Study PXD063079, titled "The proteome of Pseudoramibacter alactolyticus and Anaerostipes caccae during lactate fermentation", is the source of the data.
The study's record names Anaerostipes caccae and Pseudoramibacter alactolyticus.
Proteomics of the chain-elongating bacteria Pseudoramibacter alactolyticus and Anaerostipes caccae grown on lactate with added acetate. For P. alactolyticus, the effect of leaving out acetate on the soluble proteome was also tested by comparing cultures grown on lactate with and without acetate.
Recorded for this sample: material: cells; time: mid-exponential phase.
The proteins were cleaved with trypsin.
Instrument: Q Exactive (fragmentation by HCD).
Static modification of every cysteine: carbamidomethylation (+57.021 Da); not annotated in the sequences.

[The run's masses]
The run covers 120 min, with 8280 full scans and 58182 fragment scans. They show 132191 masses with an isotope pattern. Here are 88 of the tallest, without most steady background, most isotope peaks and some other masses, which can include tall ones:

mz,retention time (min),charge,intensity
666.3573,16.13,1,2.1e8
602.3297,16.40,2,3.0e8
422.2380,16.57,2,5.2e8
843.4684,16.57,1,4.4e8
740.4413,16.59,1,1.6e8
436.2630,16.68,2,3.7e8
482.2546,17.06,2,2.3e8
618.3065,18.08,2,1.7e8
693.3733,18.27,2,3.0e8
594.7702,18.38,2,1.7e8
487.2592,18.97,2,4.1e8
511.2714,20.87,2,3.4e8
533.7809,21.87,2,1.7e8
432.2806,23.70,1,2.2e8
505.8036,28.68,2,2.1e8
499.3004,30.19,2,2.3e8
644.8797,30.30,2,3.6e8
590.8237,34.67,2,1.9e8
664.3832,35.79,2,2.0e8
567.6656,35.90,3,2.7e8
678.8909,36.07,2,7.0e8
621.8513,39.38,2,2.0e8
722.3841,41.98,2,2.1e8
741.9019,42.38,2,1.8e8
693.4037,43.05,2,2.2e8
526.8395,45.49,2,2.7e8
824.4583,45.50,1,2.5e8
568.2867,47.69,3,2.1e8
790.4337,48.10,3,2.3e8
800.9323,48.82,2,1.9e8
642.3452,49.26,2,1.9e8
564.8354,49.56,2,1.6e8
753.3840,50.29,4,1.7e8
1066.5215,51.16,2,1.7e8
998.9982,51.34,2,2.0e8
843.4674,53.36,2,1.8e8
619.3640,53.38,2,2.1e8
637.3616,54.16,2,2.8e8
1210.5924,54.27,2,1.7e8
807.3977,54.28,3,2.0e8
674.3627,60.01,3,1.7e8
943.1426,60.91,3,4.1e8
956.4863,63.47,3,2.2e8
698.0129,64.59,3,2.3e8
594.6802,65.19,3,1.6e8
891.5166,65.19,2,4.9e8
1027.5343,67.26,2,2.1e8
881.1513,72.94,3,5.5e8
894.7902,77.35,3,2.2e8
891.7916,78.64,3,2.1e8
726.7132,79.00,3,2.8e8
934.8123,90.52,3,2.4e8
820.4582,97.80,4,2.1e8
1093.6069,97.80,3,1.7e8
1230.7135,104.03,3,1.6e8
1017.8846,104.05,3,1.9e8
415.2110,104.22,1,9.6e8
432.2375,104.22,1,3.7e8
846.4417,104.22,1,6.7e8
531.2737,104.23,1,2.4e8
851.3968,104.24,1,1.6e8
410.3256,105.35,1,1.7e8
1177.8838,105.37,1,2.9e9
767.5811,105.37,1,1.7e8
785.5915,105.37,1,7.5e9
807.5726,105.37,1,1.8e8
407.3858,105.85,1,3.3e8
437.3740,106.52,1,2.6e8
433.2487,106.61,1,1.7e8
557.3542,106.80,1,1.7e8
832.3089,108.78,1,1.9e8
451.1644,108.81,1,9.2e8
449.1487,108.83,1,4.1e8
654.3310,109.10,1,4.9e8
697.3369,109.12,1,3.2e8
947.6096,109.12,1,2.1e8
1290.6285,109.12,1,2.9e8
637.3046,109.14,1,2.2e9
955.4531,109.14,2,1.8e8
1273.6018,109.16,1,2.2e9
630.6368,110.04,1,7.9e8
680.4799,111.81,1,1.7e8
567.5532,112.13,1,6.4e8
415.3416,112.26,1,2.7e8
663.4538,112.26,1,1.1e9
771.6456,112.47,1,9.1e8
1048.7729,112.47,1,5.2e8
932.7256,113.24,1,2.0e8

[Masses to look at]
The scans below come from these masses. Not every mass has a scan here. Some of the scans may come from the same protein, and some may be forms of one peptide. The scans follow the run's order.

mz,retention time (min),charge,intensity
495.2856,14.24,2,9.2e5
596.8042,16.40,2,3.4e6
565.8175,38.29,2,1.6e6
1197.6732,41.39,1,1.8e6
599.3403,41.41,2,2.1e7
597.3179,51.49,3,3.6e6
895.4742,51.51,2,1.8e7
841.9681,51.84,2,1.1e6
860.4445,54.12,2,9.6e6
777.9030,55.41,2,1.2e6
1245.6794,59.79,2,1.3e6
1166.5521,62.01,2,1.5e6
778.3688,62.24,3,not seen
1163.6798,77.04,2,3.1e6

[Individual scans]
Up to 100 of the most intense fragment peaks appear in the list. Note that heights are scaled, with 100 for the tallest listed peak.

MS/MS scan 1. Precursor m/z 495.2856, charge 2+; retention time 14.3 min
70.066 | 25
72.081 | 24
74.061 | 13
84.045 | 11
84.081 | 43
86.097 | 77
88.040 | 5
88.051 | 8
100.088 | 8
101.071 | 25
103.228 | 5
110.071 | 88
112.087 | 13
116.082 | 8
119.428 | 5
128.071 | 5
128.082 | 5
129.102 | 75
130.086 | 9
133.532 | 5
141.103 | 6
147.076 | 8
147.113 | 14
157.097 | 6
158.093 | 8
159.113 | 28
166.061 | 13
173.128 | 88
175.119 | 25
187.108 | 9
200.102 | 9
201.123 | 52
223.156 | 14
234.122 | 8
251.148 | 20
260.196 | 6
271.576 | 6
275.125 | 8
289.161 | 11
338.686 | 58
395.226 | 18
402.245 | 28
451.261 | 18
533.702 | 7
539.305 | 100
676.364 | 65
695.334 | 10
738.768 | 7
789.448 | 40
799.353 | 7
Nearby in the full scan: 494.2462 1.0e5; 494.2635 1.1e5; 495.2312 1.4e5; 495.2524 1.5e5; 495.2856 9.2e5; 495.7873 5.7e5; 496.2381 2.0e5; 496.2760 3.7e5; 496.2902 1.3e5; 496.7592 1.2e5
Fragment matches: 175.119 is y1, 289.161 is y2, 402.245 is y3, 539.305 is y4, 676.364 is y5, 338.686 is y5++, 789.448 is y6, 395.226 is y6++, 201.123 is b2, 451.261 is b4, 158.093 is y1-NH3, 74.061 is a1, 173.128 is a2, 223.156 is int. IH-CO, 251.148 is int. IH, 275.125 is int. HH, 72.081 is Imm-V, 86.097 is Imm-L/I, 110.071 is Imm-H, 112.087 is Imm-R-NH3
Candidate: TVIHHINR (0.99)
From: Acetolactate synthase (ilvB, E6MG96)

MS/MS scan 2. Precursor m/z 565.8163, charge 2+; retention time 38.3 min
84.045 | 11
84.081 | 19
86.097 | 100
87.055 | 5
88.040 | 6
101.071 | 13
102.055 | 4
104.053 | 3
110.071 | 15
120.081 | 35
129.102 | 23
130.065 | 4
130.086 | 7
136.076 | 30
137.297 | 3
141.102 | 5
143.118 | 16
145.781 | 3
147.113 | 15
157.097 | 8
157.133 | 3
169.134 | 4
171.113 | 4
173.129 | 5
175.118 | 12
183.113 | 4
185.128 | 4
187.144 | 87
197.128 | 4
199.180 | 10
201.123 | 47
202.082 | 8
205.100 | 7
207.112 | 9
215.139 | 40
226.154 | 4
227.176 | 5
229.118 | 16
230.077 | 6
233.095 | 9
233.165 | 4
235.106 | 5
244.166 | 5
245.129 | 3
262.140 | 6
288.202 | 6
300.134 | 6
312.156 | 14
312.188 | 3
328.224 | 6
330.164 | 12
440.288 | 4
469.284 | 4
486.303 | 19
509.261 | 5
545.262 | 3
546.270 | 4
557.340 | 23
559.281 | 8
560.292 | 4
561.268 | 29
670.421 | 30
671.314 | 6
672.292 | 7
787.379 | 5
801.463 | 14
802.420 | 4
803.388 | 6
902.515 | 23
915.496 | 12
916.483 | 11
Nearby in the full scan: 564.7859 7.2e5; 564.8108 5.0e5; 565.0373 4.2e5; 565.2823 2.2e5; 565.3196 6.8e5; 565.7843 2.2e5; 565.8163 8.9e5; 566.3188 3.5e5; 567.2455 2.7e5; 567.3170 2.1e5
Fragment matches: 175.118 is y1, 288.202 is y2, 486.303 is y4, 557.340 is y5, 670.421 is y6, 801.463 is y7, 902.515 is y8, 229.118 is b2, 330.164 is b3, 312.156 is b3-H2O, 88.040 is a1, 201.123 is a2, 86.097 is Imm-L/I, 104.053 is Imm-M
Candidate: DITMLAPTIR (0.98)
From: Acetolactate synthase (ilvB, E6MG96)

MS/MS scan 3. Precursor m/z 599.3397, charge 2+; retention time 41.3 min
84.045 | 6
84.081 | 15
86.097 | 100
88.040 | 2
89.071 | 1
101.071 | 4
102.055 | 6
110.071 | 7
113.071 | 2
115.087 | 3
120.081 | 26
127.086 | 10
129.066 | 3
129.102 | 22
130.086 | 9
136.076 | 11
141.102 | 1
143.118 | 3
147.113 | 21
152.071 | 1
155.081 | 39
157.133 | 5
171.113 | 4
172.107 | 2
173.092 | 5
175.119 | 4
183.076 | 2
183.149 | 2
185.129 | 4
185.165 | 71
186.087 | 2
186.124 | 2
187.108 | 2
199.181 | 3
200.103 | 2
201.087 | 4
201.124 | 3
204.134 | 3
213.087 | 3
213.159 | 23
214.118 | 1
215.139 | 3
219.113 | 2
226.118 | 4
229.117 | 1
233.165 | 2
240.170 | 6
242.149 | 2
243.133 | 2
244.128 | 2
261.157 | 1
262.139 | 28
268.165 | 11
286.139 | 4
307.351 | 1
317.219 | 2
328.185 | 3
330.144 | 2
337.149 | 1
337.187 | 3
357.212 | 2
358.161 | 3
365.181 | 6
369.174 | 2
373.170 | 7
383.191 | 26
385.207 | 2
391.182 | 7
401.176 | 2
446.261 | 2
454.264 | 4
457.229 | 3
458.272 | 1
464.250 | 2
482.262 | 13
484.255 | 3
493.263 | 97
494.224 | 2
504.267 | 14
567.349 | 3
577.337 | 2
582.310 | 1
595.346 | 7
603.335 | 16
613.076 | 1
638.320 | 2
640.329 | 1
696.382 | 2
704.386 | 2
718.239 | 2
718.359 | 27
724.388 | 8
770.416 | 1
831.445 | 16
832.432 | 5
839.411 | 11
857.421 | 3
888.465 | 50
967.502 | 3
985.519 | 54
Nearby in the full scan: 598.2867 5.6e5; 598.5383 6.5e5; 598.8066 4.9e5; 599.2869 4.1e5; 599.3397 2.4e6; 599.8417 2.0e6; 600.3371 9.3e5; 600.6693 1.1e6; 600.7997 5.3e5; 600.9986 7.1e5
Fragment matches: 147.113 is y1, 262.139 is y2, 391.182 is y3, 504.267 is y4, 603.335 is y5, 718.359 is y6, 831.445 is y7, 888.465 is y8, 985.519 is y9, 493.263 is y9++, 213.159 is b2, 595.346 is b6, 129.102 is y1-H2O, 130.086 is y1-NH3, 244.128 is y2-H2O, 373.170 is y3-H2O, 967.502 is y9-H2O, 484.255 is y9-H2O++, 577.337 is b6-H2O, 185.165 is a2, 567.349 is a6, 127.086 is int. PG-CO, 143.118 is int. GI-CO, 155.081 is int. PG, 171.113 is int. GI, 201.124 is int. ID-CO, 215.139 is int. LE-CO, 229.117 is int. ID, 243.133 is int. LE, 268.165 is int. LPG, 286.139 is int. GID, 328.185 is int. IDV, 358.161 is int. LED, 383.191 is int. PGID, 385.207 is int. GIDV, 457.229 is int. DVLE, 482.262 is int. PGIDV, 84.045 is Imm-E-H2O, 84.081 is Imm-K-NH3, 86.097 is Imm-L/I, 88.040 is Imm-D, 102.055 is Imm-E
Candidate: VLPGIDVLEDK (0.99)
From: Phosphoglycerate kinase (pgk, E6MEK8)

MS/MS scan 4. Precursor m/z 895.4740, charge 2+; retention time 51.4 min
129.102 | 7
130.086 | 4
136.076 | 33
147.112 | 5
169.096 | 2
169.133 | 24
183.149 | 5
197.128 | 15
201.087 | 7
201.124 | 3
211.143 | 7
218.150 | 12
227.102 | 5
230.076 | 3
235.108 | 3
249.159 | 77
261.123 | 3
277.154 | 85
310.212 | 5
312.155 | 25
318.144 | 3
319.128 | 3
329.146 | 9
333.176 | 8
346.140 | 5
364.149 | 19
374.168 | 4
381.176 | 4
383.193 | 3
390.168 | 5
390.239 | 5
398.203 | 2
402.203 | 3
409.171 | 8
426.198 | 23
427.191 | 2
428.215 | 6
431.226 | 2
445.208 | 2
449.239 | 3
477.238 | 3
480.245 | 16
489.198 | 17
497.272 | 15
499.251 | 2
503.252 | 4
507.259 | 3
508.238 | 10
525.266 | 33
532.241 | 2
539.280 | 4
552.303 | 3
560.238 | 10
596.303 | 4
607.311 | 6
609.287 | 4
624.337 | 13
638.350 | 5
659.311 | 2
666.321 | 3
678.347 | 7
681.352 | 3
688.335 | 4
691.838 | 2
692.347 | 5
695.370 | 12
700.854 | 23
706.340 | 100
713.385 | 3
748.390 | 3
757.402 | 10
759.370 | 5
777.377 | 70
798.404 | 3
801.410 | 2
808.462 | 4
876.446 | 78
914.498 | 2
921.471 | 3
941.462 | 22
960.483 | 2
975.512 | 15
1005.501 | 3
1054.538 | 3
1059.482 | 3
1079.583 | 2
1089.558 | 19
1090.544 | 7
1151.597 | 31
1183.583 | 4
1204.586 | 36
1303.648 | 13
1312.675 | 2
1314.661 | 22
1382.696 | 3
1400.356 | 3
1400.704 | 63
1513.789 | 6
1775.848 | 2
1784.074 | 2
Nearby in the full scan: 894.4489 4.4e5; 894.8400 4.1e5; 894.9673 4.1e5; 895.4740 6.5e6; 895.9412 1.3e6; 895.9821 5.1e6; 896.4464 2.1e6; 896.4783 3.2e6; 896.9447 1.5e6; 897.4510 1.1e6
Fragment matches: 147.112 is y1, 218.150 is y2, 333.176 is y3, 480.245 is y4, 609.287 is y5, 706.340 is y6, 777.377 is y7, 876.446 is y8, 975.512 is y9, 1089.558 is y10, 1204.586 is y11, 1303.648 is y12, 1400.704 is y13, 700.854 is y13++, 1513.789 is y14, 757.402 is y14++, 277.154 is b2, 390.239 is b3, 914.498 is b8, 129.102 is y1-H2O, 130.086 is y1-NH3, 201.124 is y2-NH3, 688.335 is y6-H2O, 759.370 is y7-H2O, 1382.696 is y13-H2O, 692.347 is y13-NH3++, 748.390 is y14-H2O++, 798.404 is b7-NH3, 249.159 is a2, 169.096 is int. AP, 169.133 is int. PV-CO, 183.149 is int. LP-CO, 197.128 is int. PV, 211.143 is int. LP, 227.102 is int. PE, 230.076 is int. DN, 310.212 is int. LPV, 312.155 is int. PVD, 329.146 is int. VDN, 374.168 is int. PEF, 426.198 is int. PVDN, 428.215 is int. VDNV, 445.208 is int. APEF, 489.198 is int. PEFD, 525.266 is int. PVDNV, 560.238 is int. PEFDA, 624.337 is int. PVDNVV, 136.076 is Imm-Y
Candidate: LYLPVDNVVAPEFDAK (0.99)
From: Phosphoglycerate kinase (pgk, E6MEK8)

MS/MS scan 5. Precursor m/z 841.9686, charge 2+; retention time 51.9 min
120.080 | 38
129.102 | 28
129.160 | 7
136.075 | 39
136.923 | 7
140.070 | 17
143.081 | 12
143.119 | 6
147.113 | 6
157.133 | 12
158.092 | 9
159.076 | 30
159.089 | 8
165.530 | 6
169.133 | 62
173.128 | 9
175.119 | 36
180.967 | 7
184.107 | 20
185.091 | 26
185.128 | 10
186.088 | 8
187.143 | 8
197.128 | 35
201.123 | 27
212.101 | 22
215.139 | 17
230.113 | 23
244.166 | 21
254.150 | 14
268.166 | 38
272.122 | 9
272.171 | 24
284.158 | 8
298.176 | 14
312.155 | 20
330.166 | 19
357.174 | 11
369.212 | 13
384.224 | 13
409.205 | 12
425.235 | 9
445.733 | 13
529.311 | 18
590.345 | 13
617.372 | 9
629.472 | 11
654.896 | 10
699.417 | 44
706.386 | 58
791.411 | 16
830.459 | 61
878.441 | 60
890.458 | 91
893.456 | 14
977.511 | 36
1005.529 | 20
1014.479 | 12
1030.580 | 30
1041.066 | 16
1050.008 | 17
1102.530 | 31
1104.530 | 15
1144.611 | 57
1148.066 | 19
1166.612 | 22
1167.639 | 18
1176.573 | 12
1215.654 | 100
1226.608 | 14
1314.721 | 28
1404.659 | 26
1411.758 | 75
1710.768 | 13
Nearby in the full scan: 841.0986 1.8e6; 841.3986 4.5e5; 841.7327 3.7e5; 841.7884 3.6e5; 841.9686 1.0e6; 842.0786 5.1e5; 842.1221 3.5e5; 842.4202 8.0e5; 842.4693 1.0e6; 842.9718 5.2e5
Fragment matches: 175.119 is y1, 272.171 is y2, 529.311 is y5, 699.417 is y7, 830.459 is y8, 1030.580 is y10, 1144.611 is y11, 1215.654 is y12, 1314.721 is y13, 706.386 is y14++, 159.076 is b2, 369.212 is b4, 1411.758 is b15, 158.092 is y1-NH3, 254.150 is b3-H2O, 244.166 is a3, 268.166 is int. GIP, 298.176 is int. SIP
Candidate: TGIPVANSLMGLGSIPR (0.99)
From: Acetolactate synthase (ilvB, E6MG96)

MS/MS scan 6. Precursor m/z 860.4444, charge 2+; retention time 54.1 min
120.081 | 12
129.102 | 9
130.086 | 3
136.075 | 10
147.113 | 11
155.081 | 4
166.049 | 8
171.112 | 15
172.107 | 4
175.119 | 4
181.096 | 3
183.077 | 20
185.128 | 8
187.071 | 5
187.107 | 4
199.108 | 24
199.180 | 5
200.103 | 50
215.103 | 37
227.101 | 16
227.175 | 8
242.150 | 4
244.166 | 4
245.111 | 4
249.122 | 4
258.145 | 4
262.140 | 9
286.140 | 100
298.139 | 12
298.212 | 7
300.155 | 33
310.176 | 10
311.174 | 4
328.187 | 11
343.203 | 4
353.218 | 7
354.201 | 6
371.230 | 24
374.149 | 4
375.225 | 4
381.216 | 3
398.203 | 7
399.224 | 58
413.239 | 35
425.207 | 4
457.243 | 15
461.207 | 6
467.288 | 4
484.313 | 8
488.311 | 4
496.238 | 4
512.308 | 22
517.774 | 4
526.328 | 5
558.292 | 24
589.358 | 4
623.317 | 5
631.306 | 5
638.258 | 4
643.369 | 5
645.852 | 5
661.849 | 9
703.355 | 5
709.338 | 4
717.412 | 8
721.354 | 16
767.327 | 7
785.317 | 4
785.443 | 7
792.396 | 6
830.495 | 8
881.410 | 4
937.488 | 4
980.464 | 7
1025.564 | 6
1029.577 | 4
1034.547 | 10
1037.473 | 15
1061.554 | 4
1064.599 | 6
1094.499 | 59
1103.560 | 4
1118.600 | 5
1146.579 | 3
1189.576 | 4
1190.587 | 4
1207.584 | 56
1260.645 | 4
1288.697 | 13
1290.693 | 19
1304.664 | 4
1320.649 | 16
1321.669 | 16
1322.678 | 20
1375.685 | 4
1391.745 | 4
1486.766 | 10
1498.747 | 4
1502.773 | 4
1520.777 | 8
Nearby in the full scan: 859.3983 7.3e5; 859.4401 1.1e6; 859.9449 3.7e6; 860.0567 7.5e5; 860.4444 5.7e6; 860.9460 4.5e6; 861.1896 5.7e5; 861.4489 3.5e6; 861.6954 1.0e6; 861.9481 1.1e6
Fragment matches: 147.113 is y1, 310.176 is y2, 457.243 is y3, 558.292 is y4, 721.354 is y5, 792.396 is y6, 980.464 is y8, 1037.473 is y9, 1094.499 is y10, 1207.584 is y11, 215.103 is b2, 286.140 is b3, 399.224 is b4, 512.308 is b5, 129.102 is y1-H2O, 130.086 is y1-NH3, 1189.576 is y11-H2O, 1486.766 is y14-H2O, 381.216 is b4-H2O, 187.107 is a2, 258.145 is a3, 371.230 is a4, 484.313 is a5, 171.112 is int. IG, 185.128 is int. AL, 187.071 is int. DA, 199.180 is int. LI-CO, 227.175 is int. LI, 249.122 is int. TF, 298.212 is int. ALI, 300.155 is int. DAL, 413.239 is int. DALI, 120.081 is Imm-F, 136.075 is Imm-Y, 1190.587 is y11-H2O isotope
Candidate: VDALIIGGGMAYTFYK with an M+1 precursor (0.99)
From: Phosphoglycerate kinase (pgk, E6MEK8)

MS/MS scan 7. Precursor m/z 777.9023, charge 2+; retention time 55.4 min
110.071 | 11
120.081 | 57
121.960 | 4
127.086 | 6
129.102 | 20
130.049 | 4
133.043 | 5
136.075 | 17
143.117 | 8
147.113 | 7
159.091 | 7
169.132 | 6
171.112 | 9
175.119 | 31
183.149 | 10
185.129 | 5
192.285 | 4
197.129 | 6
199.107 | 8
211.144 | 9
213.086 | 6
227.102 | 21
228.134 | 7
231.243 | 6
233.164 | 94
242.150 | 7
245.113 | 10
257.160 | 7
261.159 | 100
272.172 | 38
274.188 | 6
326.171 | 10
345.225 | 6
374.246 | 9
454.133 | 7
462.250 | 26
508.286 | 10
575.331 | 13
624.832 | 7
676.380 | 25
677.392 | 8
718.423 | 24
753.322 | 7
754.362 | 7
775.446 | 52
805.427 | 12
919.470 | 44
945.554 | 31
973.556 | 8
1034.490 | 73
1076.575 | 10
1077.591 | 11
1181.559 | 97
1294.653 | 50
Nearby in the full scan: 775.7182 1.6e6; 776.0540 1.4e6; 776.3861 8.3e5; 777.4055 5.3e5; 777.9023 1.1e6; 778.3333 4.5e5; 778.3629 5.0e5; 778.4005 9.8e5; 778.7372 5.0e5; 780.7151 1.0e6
Fragment matches: 175.119 is y1, 274.188 is y2, 462.250 is y4, 575.331 is y5, 676.380 is y6, 805.427 is y7, 919.470 is y8, 1034.490 is y9, 1181.559 is y10, 1294.653 is y11, 261.159 is b2, 374.246 is b3, 257.160 is y2-NH3, 233.164 is a2, 143.117 is int. LG-CO, 171.112 is int. LG, 120.081 is Imm-F
Candidate: IFLFDNETLGMVR (0.99)
From: Acetolactate synthase (ilvB, E6MG96)

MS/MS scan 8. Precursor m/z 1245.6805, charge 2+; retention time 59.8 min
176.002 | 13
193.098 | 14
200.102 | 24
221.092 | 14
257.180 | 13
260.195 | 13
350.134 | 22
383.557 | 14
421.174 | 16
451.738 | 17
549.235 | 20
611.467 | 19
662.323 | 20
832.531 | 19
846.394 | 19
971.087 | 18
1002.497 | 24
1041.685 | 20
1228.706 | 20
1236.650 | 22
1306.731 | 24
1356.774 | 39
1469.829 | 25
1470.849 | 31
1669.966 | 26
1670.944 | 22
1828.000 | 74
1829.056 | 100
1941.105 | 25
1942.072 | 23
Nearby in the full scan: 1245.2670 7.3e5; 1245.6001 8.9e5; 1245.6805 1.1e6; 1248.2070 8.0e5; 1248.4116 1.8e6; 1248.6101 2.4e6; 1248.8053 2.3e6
Fragment matches: 260.195 is y2, 1041.685 is y10, 1356.774 is y13, 1469.829 is y14, 1669.966 is y16, 1941.105 is y19, 200.102 is b2, 549.235 is b5, 662.323 is b6, 1002.497 is b10-H2O, 1236.650 is precursor-NH3++, 350.134 is int. GYE
Candidate: AQGYEIGTSLLEADKVELAAGLLK with an M+1 precursor (0.90)
From: Phosphoglycerate kinase (pgk, E6MEK8)

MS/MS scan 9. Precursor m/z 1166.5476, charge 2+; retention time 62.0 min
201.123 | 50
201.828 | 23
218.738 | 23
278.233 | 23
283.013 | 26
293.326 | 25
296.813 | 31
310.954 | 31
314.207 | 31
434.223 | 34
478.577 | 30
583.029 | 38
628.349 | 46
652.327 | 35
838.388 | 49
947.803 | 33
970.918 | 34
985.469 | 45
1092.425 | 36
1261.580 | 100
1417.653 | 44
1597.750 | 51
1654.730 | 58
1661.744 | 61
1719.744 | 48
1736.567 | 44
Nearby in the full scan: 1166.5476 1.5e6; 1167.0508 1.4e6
Fragment matches: 434.223 is y4, 652.327 is y6, 838.388 is y8, 985.469 is y9, 1261.580 is y11, 1417.653 is y13, 1661.744 is y15, 201.123 is b2, 314.207 is b3, 1597.750 is y15-CH4SO
Candidate: TVIWNGPM[Oxidation]GVFEFDAFAEGTK (0.90)
From: Phosphoglycerate kinase (pgk, E6MEK8)

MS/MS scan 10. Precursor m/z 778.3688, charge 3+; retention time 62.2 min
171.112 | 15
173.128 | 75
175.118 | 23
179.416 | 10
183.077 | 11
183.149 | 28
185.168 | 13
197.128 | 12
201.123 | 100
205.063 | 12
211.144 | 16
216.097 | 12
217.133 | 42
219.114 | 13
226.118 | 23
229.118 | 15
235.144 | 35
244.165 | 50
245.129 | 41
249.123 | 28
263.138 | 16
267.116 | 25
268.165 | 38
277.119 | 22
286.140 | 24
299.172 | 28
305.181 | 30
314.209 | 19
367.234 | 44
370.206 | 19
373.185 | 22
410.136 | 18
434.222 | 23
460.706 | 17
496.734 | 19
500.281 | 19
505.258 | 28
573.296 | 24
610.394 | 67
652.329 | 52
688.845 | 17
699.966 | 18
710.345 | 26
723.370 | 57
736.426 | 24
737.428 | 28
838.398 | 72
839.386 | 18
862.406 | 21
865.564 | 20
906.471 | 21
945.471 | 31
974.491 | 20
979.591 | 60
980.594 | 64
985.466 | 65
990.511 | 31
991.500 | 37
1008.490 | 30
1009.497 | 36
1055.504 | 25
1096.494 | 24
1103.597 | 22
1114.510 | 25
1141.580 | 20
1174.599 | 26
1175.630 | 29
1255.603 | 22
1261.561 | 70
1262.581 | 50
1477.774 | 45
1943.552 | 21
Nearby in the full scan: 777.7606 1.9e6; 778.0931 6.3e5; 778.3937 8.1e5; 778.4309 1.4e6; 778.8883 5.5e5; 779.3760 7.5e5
Relative to scan 9, this peptide measures about 1.00 Da heavier. The peaks in common include that scan's b2, b3, y4, y6, y8, y9 and y11.
Fragment matches: 305.181 is y3, 434.222 is y4, 505.258 is y5, 652.329 is y6, 723.370 is y7, 838.398 is y8, 985.466 is y9, 1114.510 is y10, 1261.561 is y11, 201.123 is b2, 314.209 is b3, 500.281 is b4, 1096.494 is y10-H2O, 1055.504 is b10-NH3, 173.128 is a2
Candidate: TVIWN[Deamidated]GPM[Oxidation]GVFEFDAFAEGTK (0.55) / TVIWNGPM[Oxidation]GVFEFDAFAEGTK with an M+1 precursor (0.30) / something unlisted (0.15)
From: Phosphoglycerate kinase (pgk, E6MEK8)

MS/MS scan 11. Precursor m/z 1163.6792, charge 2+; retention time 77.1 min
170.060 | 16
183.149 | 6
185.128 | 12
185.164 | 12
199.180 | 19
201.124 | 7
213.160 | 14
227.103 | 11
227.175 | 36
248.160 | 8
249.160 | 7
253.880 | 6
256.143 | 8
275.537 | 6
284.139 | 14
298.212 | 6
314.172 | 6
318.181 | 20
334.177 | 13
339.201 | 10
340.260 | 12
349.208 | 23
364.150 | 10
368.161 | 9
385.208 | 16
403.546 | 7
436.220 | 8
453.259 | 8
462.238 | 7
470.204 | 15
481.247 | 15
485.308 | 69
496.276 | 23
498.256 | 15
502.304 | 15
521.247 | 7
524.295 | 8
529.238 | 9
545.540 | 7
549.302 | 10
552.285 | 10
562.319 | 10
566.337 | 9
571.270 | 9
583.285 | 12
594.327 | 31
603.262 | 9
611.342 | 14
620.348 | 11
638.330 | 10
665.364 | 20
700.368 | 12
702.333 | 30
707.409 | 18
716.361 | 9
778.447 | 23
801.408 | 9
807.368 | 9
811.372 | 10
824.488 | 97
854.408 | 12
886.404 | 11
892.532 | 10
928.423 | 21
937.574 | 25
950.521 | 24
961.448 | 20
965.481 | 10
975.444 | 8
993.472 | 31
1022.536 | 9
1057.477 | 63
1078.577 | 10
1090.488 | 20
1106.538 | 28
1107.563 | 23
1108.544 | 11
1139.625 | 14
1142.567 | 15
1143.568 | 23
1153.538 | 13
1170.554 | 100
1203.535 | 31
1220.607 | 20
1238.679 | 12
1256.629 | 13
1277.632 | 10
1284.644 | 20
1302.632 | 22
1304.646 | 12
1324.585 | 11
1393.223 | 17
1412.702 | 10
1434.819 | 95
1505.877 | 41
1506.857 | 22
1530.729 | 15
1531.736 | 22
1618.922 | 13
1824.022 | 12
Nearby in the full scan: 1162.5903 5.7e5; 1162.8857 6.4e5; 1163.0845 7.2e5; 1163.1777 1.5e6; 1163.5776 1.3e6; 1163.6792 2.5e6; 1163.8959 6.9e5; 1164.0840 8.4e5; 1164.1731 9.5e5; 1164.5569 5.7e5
Fragment matches: -
Candidate: unknown

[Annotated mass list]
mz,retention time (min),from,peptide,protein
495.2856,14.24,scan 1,TVIHHINR,ilvB
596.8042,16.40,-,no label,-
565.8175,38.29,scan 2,DITMLAPTIR,ilvB
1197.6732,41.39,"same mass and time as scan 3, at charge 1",VLPGIDVLEDK,pgk
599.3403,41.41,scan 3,VLPGIDVLEDK,pgk
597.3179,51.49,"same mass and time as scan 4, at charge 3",LYLPVDNVVAPEFDAK,pgk
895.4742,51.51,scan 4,LYLPVDNVVAPEFDAK,pgk
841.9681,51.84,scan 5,TGIPVANSLMGLGSIPR,ilvB
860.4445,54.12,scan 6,VDALIIGGGMAYTFYK with an M+1 precursor,pgk
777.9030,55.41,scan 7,IFLFDNETLGMVR,ilvB
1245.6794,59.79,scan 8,AQGYEIGTSLLEADKVELAAGLLK with an M+1 precursor,pgk
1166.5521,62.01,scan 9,TVIWNGPM[Oxidation]GVFEFDAFAEGTK,pgk
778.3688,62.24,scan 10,TVIWN[Deamidated]GPM[Oxidation]GVFEFDAFAEGTK (uncertain),pgk
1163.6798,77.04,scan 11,no label,-

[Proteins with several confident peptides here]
- Scans 1, 2, 5 and 7: 4 peptides of Acetolactate synthase (ilvB, E6MG96). These scans cover residues 138-147, 233-249, 364-371 and 457-469 of its 554 residues.
- Scans 3, 4, 6, 8, 9 and 10: 5 peptides of Phosphoglycerate kinase (pgk, E6MEK8). These scans cover residues 214-253, 262-277, 314-334 and 385-395 of its 395 residues.